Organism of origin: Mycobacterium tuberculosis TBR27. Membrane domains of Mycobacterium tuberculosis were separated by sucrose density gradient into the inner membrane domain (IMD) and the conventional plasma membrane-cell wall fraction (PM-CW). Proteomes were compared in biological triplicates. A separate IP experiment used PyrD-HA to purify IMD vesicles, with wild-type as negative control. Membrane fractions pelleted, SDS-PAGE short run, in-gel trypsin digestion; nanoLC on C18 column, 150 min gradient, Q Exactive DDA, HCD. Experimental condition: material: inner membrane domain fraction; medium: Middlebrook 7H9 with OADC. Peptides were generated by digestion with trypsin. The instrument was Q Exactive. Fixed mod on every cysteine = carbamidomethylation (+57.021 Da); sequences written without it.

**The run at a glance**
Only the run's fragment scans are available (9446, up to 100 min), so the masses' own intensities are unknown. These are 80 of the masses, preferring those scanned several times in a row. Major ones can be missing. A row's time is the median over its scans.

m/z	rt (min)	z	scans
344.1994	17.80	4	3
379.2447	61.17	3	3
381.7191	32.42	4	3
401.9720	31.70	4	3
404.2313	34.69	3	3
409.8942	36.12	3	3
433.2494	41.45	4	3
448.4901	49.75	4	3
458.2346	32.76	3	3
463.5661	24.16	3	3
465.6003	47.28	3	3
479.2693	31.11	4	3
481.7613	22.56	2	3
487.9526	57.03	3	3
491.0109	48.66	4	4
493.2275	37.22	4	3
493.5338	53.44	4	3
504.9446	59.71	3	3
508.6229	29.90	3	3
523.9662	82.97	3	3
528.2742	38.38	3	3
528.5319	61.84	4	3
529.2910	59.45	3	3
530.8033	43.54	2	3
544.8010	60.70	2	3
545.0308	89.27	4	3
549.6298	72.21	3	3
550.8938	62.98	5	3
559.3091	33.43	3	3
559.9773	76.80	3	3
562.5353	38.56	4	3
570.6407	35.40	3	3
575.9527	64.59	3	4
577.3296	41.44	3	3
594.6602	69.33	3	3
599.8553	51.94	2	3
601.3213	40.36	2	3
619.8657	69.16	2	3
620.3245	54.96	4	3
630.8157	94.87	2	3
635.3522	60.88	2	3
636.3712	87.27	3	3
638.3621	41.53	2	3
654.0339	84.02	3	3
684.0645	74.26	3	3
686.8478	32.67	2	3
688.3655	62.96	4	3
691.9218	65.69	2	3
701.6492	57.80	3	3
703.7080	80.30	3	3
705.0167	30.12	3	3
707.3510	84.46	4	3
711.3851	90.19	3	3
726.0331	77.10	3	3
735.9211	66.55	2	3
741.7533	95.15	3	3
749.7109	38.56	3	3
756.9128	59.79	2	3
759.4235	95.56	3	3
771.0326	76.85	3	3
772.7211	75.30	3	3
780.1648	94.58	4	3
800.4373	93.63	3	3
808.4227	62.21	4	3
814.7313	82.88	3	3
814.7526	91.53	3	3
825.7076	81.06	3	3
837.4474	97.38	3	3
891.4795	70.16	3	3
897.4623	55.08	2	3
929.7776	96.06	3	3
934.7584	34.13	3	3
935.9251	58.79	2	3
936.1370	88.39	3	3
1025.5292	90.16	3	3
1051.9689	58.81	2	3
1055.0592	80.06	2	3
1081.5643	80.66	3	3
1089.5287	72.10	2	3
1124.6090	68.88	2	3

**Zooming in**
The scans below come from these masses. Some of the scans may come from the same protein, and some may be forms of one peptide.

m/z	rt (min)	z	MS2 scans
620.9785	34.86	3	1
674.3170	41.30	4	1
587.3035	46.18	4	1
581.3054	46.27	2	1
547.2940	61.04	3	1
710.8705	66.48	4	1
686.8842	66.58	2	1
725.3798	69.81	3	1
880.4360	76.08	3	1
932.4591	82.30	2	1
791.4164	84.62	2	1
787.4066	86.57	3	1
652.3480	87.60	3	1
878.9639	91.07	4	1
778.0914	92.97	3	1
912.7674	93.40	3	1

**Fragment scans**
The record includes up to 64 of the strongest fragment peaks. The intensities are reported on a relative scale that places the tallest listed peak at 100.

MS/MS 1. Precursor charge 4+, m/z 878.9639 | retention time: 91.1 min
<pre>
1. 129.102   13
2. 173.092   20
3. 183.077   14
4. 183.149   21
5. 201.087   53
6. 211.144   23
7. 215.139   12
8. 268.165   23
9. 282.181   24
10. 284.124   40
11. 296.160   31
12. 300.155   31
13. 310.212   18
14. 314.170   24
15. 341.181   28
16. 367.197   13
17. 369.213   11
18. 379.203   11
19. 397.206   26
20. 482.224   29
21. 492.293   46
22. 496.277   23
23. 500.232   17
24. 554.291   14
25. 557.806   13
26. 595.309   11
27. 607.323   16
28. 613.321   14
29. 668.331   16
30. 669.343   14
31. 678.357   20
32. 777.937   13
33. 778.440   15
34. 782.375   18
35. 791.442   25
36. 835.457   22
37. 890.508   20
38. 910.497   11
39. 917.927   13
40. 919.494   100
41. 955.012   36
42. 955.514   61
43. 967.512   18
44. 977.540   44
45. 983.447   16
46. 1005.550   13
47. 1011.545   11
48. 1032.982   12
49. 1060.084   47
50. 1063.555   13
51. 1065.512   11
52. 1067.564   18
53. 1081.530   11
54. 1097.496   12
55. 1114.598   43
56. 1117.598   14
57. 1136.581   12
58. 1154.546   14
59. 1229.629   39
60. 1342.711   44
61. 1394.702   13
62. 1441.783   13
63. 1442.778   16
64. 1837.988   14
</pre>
Rank 1: EAIADLGGNPDKVNPLAPADLVIDHSVIADLFGR
Probability correct: 99%
From: Aconitate hydratase A (acn, O53166)
Marked peaks:
* 173.09 = a2
* 183.08 = b2-H2O
* 183.15 = internal PL-CO
* 201.09 = b2
* 211.14 = internal PL
* 282.18 = internal PLA
* 284.12 = internal PAD
* 296.16 = b3-H2O
* 300.16 = internal IAD
* 314.17 = b3
* 341.18 = internal PDK
* 367.20 = b4-H2O
* 379.20 = y3
* 397.21 = internal PADL
* 482.22 = b5-H2O
* 492.29 = y4
* 496.28 = internal PADLV
* 500.23 = b5
* 554.29 = internal PDKVN
* 557.81 = y10(2+)
* 595.31 = b6-H2O
* 607.32 = y5
* 613.32 = b6
* 678.36 = y6
* 777.94 = y14(2+)
* 778.44 = y14(2+) isotope
* 791.44 = y7
* 835.46 = y15(2+)
* 890.51 = y8
* 910.50 = y17-H2O(2+)
* 919.49 = y17(2+)
* 955.01 = y18(2+)
* 955.51 = y18(2+) isotope
* 967.51 = y28(3+)
* 977.54 = y9
* 1011.55 = y19(2+)
* 1060.08 = y20(2+)
* 1114.60 = y10
* 1229.63 = y11
* 1342.71 = y12
* 1394.70 = b14
* 1441.78 = y13
* 1442.78 = y13 isotope
* 1837.99 = y17

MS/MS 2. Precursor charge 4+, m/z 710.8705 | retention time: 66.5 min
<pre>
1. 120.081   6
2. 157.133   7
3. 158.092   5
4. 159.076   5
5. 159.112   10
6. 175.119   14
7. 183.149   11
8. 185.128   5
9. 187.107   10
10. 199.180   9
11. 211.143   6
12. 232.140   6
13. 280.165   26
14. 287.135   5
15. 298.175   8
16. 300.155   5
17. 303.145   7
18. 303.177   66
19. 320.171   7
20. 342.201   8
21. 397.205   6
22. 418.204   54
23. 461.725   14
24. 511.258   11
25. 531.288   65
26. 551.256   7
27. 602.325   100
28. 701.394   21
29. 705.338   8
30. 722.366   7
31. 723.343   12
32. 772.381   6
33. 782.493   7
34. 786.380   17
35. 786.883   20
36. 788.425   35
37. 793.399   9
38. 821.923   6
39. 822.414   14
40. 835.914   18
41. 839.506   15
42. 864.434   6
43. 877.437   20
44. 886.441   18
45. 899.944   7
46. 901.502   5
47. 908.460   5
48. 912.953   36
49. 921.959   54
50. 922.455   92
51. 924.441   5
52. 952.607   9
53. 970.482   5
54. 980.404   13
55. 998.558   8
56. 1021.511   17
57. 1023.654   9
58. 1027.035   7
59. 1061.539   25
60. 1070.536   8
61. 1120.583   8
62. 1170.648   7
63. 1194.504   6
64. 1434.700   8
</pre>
Rank 1: YRPASFAEVVGQEHVTAPLSVALDAGR
Probability correct: 99%
From: DNA polymerase III subunit gamma/tau (dnaX, P9WNT9)
Marked peaks:
* 120.08 = imm F
* 157.13 = internal AL-CO
* 158.09 = y1-NH3
* 159.08 = internal AS
* 159.11 = internal SV-CO
* 175.12 = y1
* 183.15 = internal PL-CO
* 185.13 = internal AL
* 187.11 = internal SV
* 211.14 = internal PL
* 232.14 = y2
* 280.17 = internal PLS-H2O
* 298.18 = internal PLS
* 300.16 = internal AEV
* 303.15 = b2-NH3
* 303.18 = y3
* 320.17 = b2
* 397.21 = b7(2+)
* 418.20 = y4
* 461.73 = b8(2+)
* 511.26 = b9(2+)
* 531.29 = y5
* 602.33 = y6
* 701.39 = y7
* 705.34 = b6-NH3
* 722.37 = b6
* 786.38 = b14(2+)
* 786.88 = b14(2+) isotope
* 788.43 = y8
* 793.40 = b7
* 835.91 = b15(2+)
* 877.44 = b16-H2O(2+)
* 886.44 = b16(2+)
* 901.50 = y9
* 912.95 = b17-H2O(2+)
* 921.96 = b17(2+)
* 922.46 = b17(2+) isotope
* 970.48 = b18(2+)
* 998.56 = y10
* 1021.51 = b9
* 1027.04 = b19(2+)
* 1061.54 = b20-H2O(2+)
* 1070.54 = b20(2+)
* 1120.58 = b10
* 1170.65 = y12
* 1434.70 = b13

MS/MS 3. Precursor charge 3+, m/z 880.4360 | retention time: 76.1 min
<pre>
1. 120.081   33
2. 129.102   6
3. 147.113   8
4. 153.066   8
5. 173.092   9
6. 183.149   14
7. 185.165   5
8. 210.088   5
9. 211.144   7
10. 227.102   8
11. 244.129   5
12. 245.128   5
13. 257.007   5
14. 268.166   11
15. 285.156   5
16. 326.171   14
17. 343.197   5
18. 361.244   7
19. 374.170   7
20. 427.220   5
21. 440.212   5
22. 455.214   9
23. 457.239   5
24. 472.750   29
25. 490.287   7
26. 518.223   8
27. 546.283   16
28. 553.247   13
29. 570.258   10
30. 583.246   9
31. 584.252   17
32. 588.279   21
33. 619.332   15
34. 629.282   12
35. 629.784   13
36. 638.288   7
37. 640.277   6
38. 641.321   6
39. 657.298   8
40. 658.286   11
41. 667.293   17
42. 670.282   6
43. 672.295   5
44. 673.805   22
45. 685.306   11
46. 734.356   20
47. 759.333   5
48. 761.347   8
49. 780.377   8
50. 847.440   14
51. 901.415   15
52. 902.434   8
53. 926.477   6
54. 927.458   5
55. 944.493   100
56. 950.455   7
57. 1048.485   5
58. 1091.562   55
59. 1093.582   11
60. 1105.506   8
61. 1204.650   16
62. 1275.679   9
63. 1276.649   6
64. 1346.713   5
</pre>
Rank 1: ATLGNMSPEFGSTAAIFPIDEETIK
Probability correct: 99%
From: Aconitate hydratase A (acn, O53166)
Marked peaks:
* 120.08 = imm F
* 129.10 = y1-H2O
* 147.11 = y1
* 173.09 = b2
* 183.15 = internal PI-CO
* 211.14 = internal PI
* 227.10 = internal PE
* 244.13 = internal TAA
* 245.13 = internal FP
* 268.17 = b3-H2O
* 285.16 = internal LGN
* 326.17 = internal PID
* 343.20 = b4
* 361.24 = y3
* 374.17 = internal PEF
* 440.21 = b5-NH3
* 455.21 = internal PIDE
* 457.24 = b5
* 472.75 = y8(2+)
* 490.29 = y4
* 518.22 = internal PEFGS
* 546.28 = y9(2+)
* 584.25 = internal PIDEE
* 588.28 = b6
* 619.33 = y5
* 657.30 = b7-H2O
* 658.29 = b7-NH3
* 685.31 = internal PIDEET
* 734.36 = y6
* 847.44 = y7
* 901.42 = b9
* 926.48 = y8-H2O
* 927.46 = y8-NH3
* 944.49 = y8
* 1048.49 = b10
* 1091.56 = y9
* 1105.51 = b11
* 1204.65 = y10
* 1275.68 = y11
* 1346.71 = y12

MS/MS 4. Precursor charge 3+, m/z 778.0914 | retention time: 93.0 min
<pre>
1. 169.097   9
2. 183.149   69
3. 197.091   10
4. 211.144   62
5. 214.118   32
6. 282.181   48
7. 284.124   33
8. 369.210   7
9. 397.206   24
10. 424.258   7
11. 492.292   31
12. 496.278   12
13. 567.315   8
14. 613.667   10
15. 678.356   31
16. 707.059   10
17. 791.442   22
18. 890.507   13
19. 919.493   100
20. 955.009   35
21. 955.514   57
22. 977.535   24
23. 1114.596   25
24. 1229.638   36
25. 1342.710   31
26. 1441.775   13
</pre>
Relative to scan 1, this peptide measures about 1180.57 Da lighter. Shared peaks include that scan's y8, y9, y10, y11, y12, y13, y17(2+) and y18(2+).
Rank 1: VNPLAPADLVIDHSVIADLFGR
Probability correct: 99%
From: Aconitate hydratase A (acn, O53166)
Marked peaks:
* 169.10 = internal AP
* 183.15 = internal PL-CO
* 197.09 = b2-NH3
* 211.14 = internal PL
* 214.12 = b2
* 282.18 = internal PLA
* 284.12 = internal PAD
* 397.21 = internal PADL
* 424.26 = b4
* 492.29 = y4
* 496.28 = internal PADLV
* 678.36 = y6
* 707.06 = y20(3+)
* 791.44 = y7
* 890.51 = y8
* 919.49 = y17(2+)
* 955.01 = y18(2+)
* 955.51 = y18(2+) isotope
* 977.54 = y9
* 1114.60 = y10
* 1229.64 = y11
* 1342.71 = y12
* 1441.78 = y13

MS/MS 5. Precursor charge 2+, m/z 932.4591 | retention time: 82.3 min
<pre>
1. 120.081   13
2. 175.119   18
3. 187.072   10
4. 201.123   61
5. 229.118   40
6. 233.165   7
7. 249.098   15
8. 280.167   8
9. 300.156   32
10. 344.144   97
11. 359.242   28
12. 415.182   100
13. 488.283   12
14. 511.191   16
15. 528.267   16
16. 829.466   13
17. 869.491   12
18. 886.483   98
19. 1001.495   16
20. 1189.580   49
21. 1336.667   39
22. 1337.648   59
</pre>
Rank 1: DIDALFSTDGPMLEAIR
Probability correct: 99%
From: Nucleotidyl transferase of uncharacterized function (DUF2204) (ERS007679_00229, A0A655HPJ5)
Marked peaks:
* 120.08 = imm F
* 175.12 = y1
* 187.07 = internal DA
* 201.12 = a2
* 229.12 = b2
* 300.16 = internal IDA
* 344.14 = b3
* 359.24 = y3
* 415.18 = b4
* 488.28 = y4
* 528.27 = b5
* 829.47 = y7
* 886.48 = y8
* 1001.50 = y9
* 1189.58 = y11
* 1336.67 = y12

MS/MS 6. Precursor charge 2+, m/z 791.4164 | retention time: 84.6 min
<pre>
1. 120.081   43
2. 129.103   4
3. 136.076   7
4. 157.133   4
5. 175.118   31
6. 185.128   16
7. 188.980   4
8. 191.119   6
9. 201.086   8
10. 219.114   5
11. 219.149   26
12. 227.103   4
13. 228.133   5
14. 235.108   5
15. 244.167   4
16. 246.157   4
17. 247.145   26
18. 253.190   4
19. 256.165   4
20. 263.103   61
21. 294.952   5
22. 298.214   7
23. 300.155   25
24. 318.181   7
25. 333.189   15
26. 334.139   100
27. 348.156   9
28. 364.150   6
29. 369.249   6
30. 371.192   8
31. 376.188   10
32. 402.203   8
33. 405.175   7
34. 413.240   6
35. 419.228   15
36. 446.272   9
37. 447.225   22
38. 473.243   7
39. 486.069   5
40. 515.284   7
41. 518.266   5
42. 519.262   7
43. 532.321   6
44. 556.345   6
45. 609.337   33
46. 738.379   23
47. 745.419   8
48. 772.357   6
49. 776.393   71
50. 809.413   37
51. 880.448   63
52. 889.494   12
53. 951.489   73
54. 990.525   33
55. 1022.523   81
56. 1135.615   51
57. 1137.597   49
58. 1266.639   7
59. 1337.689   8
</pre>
Rank 1: FDALLAAAAEYISAR
Probability correct: 99%
From: Nucleotidyl transferase of uncharacterized function (DUF2204) (ERS007679_00229, A0A655HPJ5)
Marked peaks:
* 120.08 = imm F
* 136.08 = imm Y
* 157.13 = internal AL-CO
* 175.12 = y1
* 185.13 = internal AL
* 201.09 = internal AE
* 235.11 = a2
* 246.16 = y2
* 256.17 = internal LAA
* 263.10 = b2
* 298.21 = internal ALL
* 300.16 = internal DAL
* 333.19 = y3
* 334.14 = b3
* 364.15 = internal AEY
* 369.25 = internal ALLA
* 413.24 = internal DALL
* 419.23 = a4
* 446.27 = y4
* 447.23 = b4
* 609.34 = y5
* 738.38 = y6
* 809.41 = y7
* 880.45 = y8
* 951.49 = y9
* 1022.52 = y10
* 1135.62 = y11

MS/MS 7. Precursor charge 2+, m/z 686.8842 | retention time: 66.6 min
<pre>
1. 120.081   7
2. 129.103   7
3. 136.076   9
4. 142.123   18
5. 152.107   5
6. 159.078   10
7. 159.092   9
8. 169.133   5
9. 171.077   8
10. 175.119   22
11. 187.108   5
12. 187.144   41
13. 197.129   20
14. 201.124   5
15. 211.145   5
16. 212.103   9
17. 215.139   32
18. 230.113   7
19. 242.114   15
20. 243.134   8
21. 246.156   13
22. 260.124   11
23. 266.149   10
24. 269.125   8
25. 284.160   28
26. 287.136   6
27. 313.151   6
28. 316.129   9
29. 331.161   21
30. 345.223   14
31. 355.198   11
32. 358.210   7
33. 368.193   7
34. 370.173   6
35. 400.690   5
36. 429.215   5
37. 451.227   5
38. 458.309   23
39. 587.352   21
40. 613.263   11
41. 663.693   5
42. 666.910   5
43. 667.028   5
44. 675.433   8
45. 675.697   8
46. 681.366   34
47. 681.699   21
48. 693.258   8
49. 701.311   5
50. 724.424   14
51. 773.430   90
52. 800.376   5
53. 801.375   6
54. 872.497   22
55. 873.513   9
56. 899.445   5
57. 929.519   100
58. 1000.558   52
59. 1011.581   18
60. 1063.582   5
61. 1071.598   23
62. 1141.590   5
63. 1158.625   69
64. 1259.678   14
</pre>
Rank 1: ITSAAGVWEIVAR
Probability correct: 99%
From: Nucleotidyl transferase of uncharacterized function (DUF2204) (ERS007679_00229, A0A655HPJ5)
Marked peaks:
* 159.08 = internal SA
* 159.09 = imm W
* 175.12 = y1
* 187.14 = a2
* 197.13 = b2-H2O
* 212.10 = internal SAA-H2O
* 215.14 = b2
* 230.11 = internal SAA
* 242.11 = internal TSA-H2O
* 243.13 = internal EI
* 246.16 = y2
* 260.12 = internal TSA
* 284.16 = b3-H2O
* 287.14 = internal SAAG
* 316.13 = internal WE
* 331.16 = internal TSAA
* 345.22 = y3
* 355.20 = b4-H2O
* 429.22 = internal WEI
* 458.31 = y4
* 587.35 = y5
* 773.43 = y6
* 872.50 = y7
* 873.51 = y7 isotope
* 929.52 = y8
* 1000.56 = y9
* 1071.60 = y10
* 1141.59 = y11-NH3
* 1158.63 = y11
* 1259.68 = y12

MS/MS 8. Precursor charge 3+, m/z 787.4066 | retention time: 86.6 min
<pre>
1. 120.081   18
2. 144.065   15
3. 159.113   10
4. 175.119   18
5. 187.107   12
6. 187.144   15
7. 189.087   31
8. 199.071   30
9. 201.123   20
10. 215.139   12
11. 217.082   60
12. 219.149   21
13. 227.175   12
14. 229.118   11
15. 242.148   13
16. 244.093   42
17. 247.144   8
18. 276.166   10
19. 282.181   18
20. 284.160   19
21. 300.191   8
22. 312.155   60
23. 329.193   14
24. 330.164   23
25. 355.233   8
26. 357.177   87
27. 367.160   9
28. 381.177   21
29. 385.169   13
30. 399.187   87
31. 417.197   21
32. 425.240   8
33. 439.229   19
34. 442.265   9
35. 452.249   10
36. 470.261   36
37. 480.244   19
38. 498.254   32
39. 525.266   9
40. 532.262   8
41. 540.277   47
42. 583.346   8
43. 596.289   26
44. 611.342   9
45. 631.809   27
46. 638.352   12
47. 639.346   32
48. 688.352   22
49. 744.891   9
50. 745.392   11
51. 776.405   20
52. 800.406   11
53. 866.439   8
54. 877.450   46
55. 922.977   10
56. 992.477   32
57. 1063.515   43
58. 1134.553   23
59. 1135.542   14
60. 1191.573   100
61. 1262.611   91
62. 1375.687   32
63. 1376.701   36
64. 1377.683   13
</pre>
Rank 1: DTLSVLDQLLAGAADTHVTYTR
Probability correct: 99%
From: DNA polymerase III subunit gamma/tau (dnaX, P9WNT9)
Marked peaks:
* 159.11 = internal SV-CO
* 175.12 = y1
* 187.11 = internal SV
* 187.14 = internal TL-CO
* 189.09 = a2
* 199.07 = b2-H2O
* 201.12 = internal LS
* 215.14 = internal TL
* 217.08 = b2
* 227.18 = internal LL
* 229.12 = internal LD
* 242.15 = internal QL
* 244.09 = internal DQ
* 276.17 = y2
* 282.18 = internal LSV-H2O
* 300.19 = internal LSV
* 312.16 = b3-H2O
* 330.16 = b3
* 355.23 = internal QLL
* 357.18 = internal LDQ
* 399.19 = b4-H2O
* 417.20 = b4
* 439.23 = y3
* 470.26 = internal LDQL
* 498.25 = b5-H2O
* 532.26 = y9(2+)
* 540.28 = y4
* 596.29 = y11(2+)
* 611.34 = b6-H2O
* 631.81 = y12(2+)
* 639.35 = y5
* 688.35 = y13(2+)
* 744.89 = y14(2+)
* 745.39 = y14(2+) isotope
* 776.41 = y6
* 800.41 = y15-NH3(2+)
* 866.44 = y16(2+)
* 877.45 = y7
* 922.98 = y17(2+)
* 992.48 = y8
* 1063.52 = y9
* 1134.55 = y10
* 1135.54 = y10 isotope
* 1191.57 = y11
* 1262.61 = y12
* 1375.69 = y13
* 1376.70 = y13 isotope
* 1377.68 = y13 2nd isotope

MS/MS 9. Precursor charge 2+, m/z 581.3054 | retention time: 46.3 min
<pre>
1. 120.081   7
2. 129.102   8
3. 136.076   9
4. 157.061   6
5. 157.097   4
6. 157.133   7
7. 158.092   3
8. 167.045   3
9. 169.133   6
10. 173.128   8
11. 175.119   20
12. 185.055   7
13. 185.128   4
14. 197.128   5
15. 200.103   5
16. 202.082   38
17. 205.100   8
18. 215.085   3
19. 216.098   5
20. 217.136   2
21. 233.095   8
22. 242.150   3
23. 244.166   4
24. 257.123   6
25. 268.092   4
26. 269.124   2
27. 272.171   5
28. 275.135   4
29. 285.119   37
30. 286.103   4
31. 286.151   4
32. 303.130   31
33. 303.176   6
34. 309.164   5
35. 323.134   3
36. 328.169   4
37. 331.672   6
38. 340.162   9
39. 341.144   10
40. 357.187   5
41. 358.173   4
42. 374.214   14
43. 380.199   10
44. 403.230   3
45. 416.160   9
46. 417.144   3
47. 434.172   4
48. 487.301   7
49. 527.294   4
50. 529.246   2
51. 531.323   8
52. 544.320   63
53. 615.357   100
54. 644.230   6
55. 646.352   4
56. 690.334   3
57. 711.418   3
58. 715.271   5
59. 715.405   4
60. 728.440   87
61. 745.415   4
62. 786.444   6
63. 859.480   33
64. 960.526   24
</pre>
Rank 1: SNTMLAGLAQR
Probability correct: 99%
From: Cyclase/dehydrase (A4S10_03208, A0A045JAW8)
Marked peaks:
* 157.13 = internal LA-CO
* 158.09 = y1-NH3
* 175.12 = y1
* 185.06 = b2-NH3
* 185.13 = internal LA
* 200.10 = internal AQ
* 202.08 = b2
* 205.10 = internal TM-CO
* 215.09 = internal TM-H2O
* 216.10 = internal NT
* 233.10 = internal TM
* 242.15 = internal LAG
* 275.14 = a3
* 285.12 = b3-H2O
* 286.10 = b3-NH3
* 286.15 = y2-NH3
* 303.13 = b3
* 303.18 = y2
* 357.19 = y3-NH3
* 374.21 = y3
* 416.16 = b4-H2O
* 417.14 = b4-NH3
* 434.17 = b4
* 487.30 = y4
* 527.29 = y5-NH3
* 529.25 = b5-H2O
* 544.32 = y5
* 615.36 = y6
* 711.42 = y7-NH3
* 728.44 = y7
* 859.48 = y8
* 960.53 = y9

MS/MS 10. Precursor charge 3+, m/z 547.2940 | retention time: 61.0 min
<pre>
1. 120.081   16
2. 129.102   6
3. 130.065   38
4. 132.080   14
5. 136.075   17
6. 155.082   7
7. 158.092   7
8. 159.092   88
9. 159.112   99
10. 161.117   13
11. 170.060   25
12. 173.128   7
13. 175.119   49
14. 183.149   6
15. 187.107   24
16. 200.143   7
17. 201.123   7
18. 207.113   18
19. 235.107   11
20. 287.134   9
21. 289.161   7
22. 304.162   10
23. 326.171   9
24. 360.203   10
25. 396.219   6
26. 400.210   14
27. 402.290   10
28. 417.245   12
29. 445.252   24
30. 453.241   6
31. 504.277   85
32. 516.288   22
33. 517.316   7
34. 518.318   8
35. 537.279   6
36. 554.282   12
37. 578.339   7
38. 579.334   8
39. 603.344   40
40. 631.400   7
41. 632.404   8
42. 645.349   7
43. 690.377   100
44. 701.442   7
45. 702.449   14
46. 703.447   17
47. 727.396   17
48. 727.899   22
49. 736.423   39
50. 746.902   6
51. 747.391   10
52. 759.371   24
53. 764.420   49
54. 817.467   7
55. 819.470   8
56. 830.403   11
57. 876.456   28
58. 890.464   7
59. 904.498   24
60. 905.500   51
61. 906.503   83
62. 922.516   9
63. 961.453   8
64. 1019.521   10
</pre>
Rank 1: WGRPGPLWSVSIER
Probability correct: 99%
From: Nucleotidyl transferase of uncharacterized function (DUF2204) (ERS007679_00229, A0A655HPJ5)
Marked peaks:
* 155.08 = internal PG
* 158.09 = y1-NH3
* 159.09 = imm W
* 159.11 = internal SV-CO
* 173.13 = internal SI-CO
* 175.12 = y1
* 187.11 = internal SV
* 201.12 = internal SI
* 287.13 = y2-NH3
* 304.16 = y2
* 326.17 = b6(2+)
* 400.21 = b3
* 417.25 = y3
* 504.28 = y4
* 554.28 = b5
* 603.34 = y5
* 690.38 = y6
* 727.40 = y13(2+)
* 727.90 = y13(2+) isotope
* 736.42 = a7
* 747.39 = b7-NH3
* 764.42 = b7
* 876.46 = y7
* 1019.52 = b9-H2O
Likely interfering peptide: AYLYGLMAGGEAGVNR (3+), giving b2 235.11, y2 289.16, y4 445.25, y5 516.29, y8 759.37, y9 830.40, y10 961.45

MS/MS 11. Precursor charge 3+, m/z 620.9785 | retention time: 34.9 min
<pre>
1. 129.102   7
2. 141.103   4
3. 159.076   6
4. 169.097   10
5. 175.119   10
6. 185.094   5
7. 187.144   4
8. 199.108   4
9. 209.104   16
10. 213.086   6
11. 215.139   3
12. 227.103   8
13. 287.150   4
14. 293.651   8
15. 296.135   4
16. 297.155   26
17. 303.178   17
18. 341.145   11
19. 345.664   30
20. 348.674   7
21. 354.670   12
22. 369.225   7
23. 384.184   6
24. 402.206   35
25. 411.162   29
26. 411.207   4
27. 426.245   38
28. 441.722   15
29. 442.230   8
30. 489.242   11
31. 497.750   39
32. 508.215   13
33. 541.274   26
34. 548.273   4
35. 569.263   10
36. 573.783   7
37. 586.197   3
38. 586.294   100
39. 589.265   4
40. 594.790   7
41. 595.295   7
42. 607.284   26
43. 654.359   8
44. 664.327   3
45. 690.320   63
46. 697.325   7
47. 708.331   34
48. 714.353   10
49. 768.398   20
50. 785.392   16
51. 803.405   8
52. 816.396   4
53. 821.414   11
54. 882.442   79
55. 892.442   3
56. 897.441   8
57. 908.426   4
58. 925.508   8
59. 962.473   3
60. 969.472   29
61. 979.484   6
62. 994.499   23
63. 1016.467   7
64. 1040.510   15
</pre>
Rank 1: HASDPVTIASPAQPGEAGR
Probability correct: 99%
From: 2-isopropylmalate synthase (leuA, P9WQB3)
Marked peaks:
* 141.10 = internal PA-CO
* 159.08 = internal AS
* 169.10 = internal PA
* 175.12 = y1
* 185.09 = internal SP
* 187.14 = internal TI-CO
* 209.10 = b2
* 213.09 = internal DP
* 215.14 = internal TI
* 293.65 = y6(2+)
* 296.14 = b3
* 297.16 = internal PAQ
* 303.18 = y3
* 345.66 = b7-H2O(2+)
* 348.67 = y7-H2O(2+)
* 354.67 = b7(2+)
* 384.18 = internal SPAQ
* 402.21 = b8-H2O(2+)
* 411.16 = b4
* 411.21 = b8(2+)
* 441.72 = y9(2+)
* 442.23 = y9(2+) isotope
* 489.24 = y5
* 508.22 = b5
* 569.26 = y6-NH3
* 586.29 = y6
* 607.28 = b6
* 690.32 = b7-H2O
* 697.33 = y7-NH3
* 708.33 = b7
* 714.35 = y7
* 785.39 = y8
* 803.41 = b8-H2O
* 821.41 = b8
* 882.44 = y9
* 969.47 = y10
* 979.48 = b10
* 1040.51 = y11

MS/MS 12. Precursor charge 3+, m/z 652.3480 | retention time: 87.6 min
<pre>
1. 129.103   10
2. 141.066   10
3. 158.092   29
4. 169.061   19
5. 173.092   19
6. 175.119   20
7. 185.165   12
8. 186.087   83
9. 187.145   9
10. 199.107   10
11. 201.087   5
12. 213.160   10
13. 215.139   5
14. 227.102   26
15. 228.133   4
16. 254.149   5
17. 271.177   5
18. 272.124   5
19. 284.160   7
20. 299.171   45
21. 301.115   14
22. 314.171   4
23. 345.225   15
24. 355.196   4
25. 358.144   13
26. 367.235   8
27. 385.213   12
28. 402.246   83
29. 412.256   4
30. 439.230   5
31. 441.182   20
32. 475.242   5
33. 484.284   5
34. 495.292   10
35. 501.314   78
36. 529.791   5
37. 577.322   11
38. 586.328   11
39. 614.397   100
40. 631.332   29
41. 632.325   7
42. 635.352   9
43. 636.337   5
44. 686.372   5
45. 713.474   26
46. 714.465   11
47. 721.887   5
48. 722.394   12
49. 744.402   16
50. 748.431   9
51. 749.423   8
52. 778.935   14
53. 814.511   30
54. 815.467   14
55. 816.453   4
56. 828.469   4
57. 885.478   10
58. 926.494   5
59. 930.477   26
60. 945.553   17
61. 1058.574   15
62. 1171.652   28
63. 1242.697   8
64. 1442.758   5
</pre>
Rank 1: NADVLAEALKDALGVNWR
Probability correct: 99%
From: DNA polymerase III subunit gamma/tau (dnaX, P9WNT9)
Marked peaks:
* 158.09 = a2
* 169.06 = b2-NH3
* 175.12 = y1
* 186.09 = b2
* 272.12 = internal AEA
* 301.12 = b3
* 314.17 = internal LAE
* 385.21 = internal LAEA
* 475.24 = y3
* 529.79 = y9(2+)
* 577.32 = y10-H2O(2+)
* 586.33 = y10(2+)
* 631.33 = y5
* 632.33 = y5 isotope
* 686.37 = y12(2+)
* 721.89 = y13(2+)
* 885.48 = y16(2+)
* 930.48 = y8
* 1058.57 = y9
* 1171.65 = y10
* 1242.70 = y11
* 1442.76 = y13
Likely interfering peptide: ANLLTLSAPEMTVLVGGLR (3+), giving b3 299.17, y3 345.23, y4 402.25, b4 412.26, y5 501.31, y6 614.40, y7 713.47, y8 814.51, y9 945.55

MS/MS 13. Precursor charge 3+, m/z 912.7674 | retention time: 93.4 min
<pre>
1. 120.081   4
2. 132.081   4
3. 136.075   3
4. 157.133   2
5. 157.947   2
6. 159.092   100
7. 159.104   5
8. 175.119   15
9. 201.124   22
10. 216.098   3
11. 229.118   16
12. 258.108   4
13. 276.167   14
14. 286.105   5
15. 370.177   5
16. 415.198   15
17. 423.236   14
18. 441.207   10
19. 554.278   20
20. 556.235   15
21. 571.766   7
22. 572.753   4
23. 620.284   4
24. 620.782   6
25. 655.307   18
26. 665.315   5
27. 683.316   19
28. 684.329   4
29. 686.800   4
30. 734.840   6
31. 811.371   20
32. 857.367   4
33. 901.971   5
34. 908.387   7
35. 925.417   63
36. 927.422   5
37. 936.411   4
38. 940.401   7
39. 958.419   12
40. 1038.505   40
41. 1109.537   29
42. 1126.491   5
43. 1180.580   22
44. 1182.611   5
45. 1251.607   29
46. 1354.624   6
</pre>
Rank 1: DIWPSQQDVSDTIAAAINQEMFTR
Probability correct: 99%
From: Aconitate hydratase A (acn, O53166)
Marked peaks:
* 120.08 = imm F
* 159.09 = imm W
* 175.12 = y1
* 201.12 = a2
* 216.10 = internal SQ
* 229.12 = b2
* 258.11 = internal QE
* 276.17 = y2
* 415.20 = b3
* 423.24 = y3
* 441.21 = internal PSQQ
* 554.28 = y4
* 556.24 = internal PSQQD
* 655.31 = internal PSQQDV
* 665.32 = y5-H2O
* 683.32 = y5
* 684.33 = y5 isotope
* 811.37 = y6
* 908.39 = y7-NH3
* 925.42 = y7
* 1038.51 = y8
* 1109.54 = y9
* 1180.58 = y10
* 1251.61 = y11

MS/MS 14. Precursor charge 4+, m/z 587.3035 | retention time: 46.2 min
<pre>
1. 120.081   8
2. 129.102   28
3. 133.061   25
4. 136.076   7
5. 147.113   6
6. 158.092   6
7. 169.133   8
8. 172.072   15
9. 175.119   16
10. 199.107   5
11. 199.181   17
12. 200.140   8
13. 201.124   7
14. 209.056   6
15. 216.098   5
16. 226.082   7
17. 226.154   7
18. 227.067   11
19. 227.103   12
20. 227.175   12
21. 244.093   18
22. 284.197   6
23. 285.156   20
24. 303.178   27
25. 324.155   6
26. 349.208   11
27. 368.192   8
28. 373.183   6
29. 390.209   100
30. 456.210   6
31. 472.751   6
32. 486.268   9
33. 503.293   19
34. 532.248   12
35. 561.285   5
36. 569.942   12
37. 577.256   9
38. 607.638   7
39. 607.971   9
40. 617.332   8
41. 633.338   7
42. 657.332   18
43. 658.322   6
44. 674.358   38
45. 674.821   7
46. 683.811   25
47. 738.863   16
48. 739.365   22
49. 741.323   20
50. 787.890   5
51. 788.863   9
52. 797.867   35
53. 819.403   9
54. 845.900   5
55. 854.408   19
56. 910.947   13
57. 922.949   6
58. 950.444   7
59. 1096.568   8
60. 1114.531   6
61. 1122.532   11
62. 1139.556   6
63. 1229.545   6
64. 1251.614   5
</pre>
Rank 1: KPPYFEGMTAKPEPVGNISGAR
Probability correct: 99%
From: Aconitate hydratase A (acn, O53166)
Marked peaks:
* 120.08 = imm F
* 136.08 = imm Y
* 158.09 = y1-NH3
* 175.12 = y1
* 216.10 = internal SGA
* 226.15 = b2
* 285.16 = internal GNI
* 303.18 = y3
* 324.16 = internal PEP
* 368.19 = internal PVGN
* 373.18 = y4-NH3
* 390.21 = y4
* 486.27 = b4
* 503.29 = y5
* 617.33 = y6
* 633.34 = b5
* 657.33 = y7-NH3
* 674.36 = y7
* 738.86 = b13(2+)
* 739.37 = b13(2+) isotope
* 819.40 = b7
* 950.44 = b8
* 1096.57 = y11
* 1122.53 = b10
Likely interfering peptide: DQNGLLILDHDEHMRPDTTK (4+), giving y1 147.11, b2 244.09, y3 349.21, y5 561.29, y9 1114.53, y10 1229.55

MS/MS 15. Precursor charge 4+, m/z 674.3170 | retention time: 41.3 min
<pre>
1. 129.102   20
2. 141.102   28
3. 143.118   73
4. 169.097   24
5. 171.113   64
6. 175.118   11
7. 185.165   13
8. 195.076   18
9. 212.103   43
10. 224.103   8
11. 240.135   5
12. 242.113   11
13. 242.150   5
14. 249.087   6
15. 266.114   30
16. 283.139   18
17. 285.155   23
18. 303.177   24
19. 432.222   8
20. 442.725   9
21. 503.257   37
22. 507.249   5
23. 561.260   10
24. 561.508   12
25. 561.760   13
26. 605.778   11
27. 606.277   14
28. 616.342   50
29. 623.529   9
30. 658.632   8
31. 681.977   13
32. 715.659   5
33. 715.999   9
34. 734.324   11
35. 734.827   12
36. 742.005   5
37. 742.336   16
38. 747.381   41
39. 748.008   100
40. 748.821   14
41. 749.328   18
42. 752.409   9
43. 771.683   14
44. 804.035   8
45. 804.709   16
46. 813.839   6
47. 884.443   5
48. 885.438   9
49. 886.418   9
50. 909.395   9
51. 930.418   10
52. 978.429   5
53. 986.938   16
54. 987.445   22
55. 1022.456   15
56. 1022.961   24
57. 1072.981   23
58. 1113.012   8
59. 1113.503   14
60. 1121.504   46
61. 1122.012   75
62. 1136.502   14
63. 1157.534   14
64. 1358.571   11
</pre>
Rank 1: AVNPAPTANSTQRDEEEHMLAEAGR
Probability correct: 99%
From: DNA polymerase III subunit gamma/tau (dnaX, P9WNT9)
Marked peaks:
* 141.10 = internal PA-CO
* 143.12 = a2
* 169.10 = internal PA
* 171.11 = b2
* 175.12 = y1
* 212.10 = internal NP
* 283.14 = internal NPA
* 285.16 = b3
* 303.18 = y3
* 432.22 = y4
* 442.73 = y8(2+)
* 503.26 = y5
* 507.25 = y9(2+)
* 616.34 = y6
* 681.98 = y18(3+)
* 715.66 = y19(3+)
* 716.00 = y19(3+) isotope
* 747.38 = y7
* 748.01 = y20(3+)
* 771.68 = y21(3+)
* 804.04 = y22(3+)
* 884.44 = y8
* 886.42 = y15(2+)
* 978.43 = y17-NH3(2+)
* 986.94 = y17(2+)
* 987.45 = y17(2+) isotope
* 1022.46 = y18(2+)
* 1022.96 = y18(2+) isotope
* 1072.98 = y19(2+)
* 1113.01 = y20-NH3(2+)
* 1113.50 = y20-NH3(2+) isotope
* 1121.50 = y20(2+)
* 1122.01 = y20(2+) isotope

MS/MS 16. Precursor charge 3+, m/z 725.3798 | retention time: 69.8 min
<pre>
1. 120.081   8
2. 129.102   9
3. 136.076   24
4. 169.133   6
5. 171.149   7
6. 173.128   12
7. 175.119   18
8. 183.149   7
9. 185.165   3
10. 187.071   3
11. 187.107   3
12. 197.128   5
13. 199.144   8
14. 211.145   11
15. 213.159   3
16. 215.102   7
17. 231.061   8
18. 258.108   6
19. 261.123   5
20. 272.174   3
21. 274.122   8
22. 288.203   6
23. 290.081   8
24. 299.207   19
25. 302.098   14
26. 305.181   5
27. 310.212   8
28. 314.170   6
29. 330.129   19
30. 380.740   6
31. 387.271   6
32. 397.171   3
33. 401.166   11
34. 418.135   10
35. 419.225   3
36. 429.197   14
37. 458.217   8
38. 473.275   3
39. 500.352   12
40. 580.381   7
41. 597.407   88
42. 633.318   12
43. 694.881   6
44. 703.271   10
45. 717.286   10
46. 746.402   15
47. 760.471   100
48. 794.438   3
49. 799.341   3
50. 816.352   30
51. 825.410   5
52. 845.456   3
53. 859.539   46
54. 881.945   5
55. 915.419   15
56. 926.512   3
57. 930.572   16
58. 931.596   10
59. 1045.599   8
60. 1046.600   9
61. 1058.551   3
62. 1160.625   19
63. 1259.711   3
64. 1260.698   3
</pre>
Rank 1: ICEQEGVVVDDAVYPLVIR
Probability correct: 99%
From: DNA polymerase III subunit gamma/tau (dnaX, P9WNT9)
Marked peaks:
* 136.08 = imm Y
* 171.15 = internal VV-CO
* 175.12 = y1
* 183.15 = internal PL-CO
* 185.17 = internal LV-CO
* 187.07 = internal EG
* 187.11 = internal VD-CO
* 199.14 = internal VV
* 211.15 = internal PL
* 213.16 = internal LV
* 215.10 = internal VD
* 231.06 = internal DD
* 258.11 = internal EQ
* 261.12 = internal YP
* 274.12 = b2
* 288.20 = y2
* 290.08 = internal CE
* 299.21 = y5(2+)
* 302.10 = internal DDA
* 310.21 = internal PLV
* 314.17 = internal VVD
* 330.13 = internal VDD
* 380.74 = y6(2+)
* 387.27 = y3
* 401.17 = internal VDDA
* 418.14 = internal CEQ
* 429.20 = internal VVDD
* 473.28 = internal VYPL
* 500.35 = y4
* 580.38 = y5-NH3
* 597.41 = y5
* 717.29 = b6
* 760.47 = y6
* 816.35 = b7
* 859.54 = y7
* 915.42 = b8
* 930.57 = y8
* 1045.60 = y9
* 1046.60 = y9 isotope
* 1160.63 = y10
* 1259.71 = y11
* 1260.70 = y11 isotope

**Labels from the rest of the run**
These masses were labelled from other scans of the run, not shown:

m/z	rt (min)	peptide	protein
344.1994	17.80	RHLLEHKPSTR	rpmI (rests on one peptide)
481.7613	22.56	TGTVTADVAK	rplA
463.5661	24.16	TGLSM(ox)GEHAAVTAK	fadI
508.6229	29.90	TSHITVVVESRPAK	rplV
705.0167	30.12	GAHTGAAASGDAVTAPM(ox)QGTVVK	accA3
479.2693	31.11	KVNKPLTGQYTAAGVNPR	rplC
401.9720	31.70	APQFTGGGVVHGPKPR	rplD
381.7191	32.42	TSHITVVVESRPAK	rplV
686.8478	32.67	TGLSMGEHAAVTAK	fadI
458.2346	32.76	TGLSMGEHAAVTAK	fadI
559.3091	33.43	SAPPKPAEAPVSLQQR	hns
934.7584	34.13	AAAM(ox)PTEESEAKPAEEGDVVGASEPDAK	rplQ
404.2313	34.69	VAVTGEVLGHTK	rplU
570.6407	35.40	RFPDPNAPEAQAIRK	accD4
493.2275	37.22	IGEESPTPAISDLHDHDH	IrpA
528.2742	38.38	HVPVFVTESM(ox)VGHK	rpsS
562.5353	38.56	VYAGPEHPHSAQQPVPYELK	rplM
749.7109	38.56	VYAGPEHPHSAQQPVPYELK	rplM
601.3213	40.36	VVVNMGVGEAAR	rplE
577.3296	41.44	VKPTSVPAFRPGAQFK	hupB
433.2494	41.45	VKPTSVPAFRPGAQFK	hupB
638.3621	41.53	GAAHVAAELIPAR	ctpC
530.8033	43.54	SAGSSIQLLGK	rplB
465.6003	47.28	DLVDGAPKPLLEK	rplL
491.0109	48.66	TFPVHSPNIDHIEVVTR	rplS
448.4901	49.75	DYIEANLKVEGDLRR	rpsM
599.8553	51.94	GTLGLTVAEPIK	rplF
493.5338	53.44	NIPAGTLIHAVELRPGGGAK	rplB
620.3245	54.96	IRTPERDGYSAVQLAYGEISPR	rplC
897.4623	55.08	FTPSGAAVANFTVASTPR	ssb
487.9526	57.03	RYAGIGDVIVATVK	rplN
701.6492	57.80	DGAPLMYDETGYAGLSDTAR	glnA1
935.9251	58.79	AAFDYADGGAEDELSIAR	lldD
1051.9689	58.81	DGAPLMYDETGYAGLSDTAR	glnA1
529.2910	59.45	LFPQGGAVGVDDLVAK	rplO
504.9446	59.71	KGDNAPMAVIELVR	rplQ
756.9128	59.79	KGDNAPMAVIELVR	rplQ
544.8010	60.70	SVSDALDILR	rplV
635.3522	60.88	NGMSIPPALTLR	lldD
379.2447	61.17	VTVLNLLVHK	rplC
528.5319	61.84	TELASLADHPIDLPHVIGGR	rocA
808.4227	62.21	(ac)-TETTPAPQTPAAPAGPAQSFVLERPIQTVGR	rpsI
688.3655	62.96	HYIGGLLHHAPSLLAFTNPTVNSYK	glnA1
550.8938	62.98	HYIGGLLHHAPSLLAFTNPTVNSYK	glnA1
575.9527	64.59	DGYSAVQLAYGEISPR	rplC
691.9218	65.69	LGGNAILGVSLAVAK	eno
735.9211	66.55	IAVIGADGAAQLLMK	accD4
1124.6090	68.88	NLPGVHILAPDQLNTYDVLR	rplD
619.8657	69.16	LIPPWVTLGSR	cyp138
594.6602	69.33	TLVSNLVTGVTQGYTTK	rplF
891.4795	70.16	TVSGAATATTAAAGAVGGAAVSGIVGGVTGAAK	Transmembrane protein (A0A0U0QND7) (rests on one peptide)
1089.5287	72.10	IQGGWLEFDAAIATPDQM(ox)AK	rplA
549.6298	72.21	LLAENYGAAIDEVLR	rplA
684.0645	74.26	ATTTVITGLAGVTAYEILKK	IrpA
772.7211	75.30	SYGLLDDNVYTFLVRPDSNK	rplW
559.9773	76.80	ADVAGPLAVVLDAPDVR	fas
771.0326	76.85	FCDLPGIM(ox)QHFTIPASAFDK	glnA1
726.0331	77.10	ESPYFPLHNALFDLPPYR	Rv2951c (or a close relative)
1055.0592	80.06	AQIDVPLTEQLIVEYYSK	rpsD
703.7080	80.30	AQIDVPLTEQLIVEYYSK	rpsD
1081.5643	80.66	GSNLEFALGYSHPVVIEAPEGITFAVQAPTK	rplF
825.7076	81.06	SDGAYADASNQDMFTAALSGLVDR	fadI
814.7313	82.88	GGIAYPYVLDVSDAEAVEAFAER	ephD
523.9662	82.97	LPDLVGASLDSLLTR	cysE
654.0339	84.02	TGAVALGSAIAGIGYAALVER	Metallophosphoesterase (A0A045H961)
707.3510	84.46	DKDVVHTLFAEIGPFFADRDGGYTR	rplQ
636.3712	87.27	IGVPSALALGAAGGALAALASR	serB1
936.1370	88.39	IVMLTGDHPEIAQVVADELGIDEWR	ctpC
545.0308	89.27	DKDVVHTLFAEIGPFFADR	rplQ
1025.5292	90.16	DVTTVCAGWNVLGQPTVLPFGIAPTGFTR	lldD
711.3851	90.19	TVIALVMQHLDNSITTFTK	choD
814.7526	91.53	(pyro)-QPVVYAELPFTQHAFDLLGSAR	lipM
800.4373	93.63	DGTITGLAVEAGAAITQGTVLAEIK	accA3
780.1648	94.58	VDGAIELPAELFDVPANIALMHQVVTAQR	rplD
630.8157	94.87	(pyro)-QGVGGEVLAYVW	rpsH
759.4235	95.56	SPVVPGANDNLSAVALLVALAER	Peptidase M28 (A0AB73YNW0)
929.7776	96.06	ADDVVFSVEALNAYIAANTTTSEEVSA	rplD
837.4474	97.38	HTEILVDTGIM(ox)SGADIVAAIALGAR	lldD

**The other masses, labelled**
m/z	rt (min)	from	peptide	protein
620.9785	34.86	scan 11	HASDPVTIASPAQPGEAGR	leuA
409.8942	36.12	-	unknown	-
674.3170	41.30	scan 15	AVNPAPTANSTQRDEEEHMLAEAGR	dnaX
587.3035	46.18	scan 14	KPPYFEGMTAKPEPVGNISGAR	acn
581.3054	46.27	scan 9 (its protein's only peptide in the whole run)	SNTMLAGLAQR	Cyclase/dehydrase (A0A045JAW8) (rests on one peptide)
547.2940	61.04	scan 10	WGRPGPLWSVSIER	Nucleotidyl transferase of uncharacterized function (DUF2204) (A0A655HPJ5)
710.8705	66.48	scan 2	YRPASFAEVVGQEHVTAPLSVALDAGR	dnaX
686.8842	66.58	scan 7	ITSAAGVWEIVAR	Nucleotidyl transferase of uncharacterized function (DUF2204) (A0A655HPJ5)
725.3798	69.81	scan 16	ICEQEGVVVDDAVYPLVIR	dnaX
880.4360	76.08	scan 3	ATLGNMSPEFGSTAAIFPIDEETIK	acn
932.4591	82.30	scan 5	DIDALFSTDGPMLEAIR	Nucleotidyl transferase of uncharacterized function (DUF2204) (A0A655HPJ5)
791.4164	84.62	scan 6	FDALLAAAAEYISAR	Nucleotidyl transferase of uncharacterized function (DUF2204) (A0A655HPJ5)
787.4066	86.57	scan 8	DTLSVLDQLLAGAADTHVTYTR	dnaX
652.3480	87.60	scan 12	NADVLAEALKDALGVNWR	dnaX
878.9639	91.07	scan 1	EAIADLGGNPDKVNPLAPADLVIDHSVIADLFGR	acn
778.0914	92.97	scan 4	VNPLAPADLVIDHSVIADLFGR	acn
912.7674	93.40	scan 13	DIWPSQQDVSDTIAAAINQEMFTR	acn
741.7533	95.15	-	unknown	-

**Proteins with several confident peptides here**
- Scans 1, 3, 4, 13 and 14: 5 peptides of Aconitate hydratase A (acn, O53166). These scans cover residues 103-136, 295-319, 630-653 and 687-708 of its 943 residues.
- Scans 2, 8, 12, 15 and 16: 5 peptides of DNA polymerase III subunit gamma/tau (dnaX, P9WNT9). These scans cover residues 7-33, 189-207, 215-236, 482-499 and 525-549 of its 578 residues.
- Scans 5, 6, 7 and 10: 4 peptides of Nucleotidyl transferase of uncharacterized function (DUF2204) (ERS007679_00229, A0A655HPJ5). These scans cover residues 404-432, 528-544 and 617-629 of its 650 residues.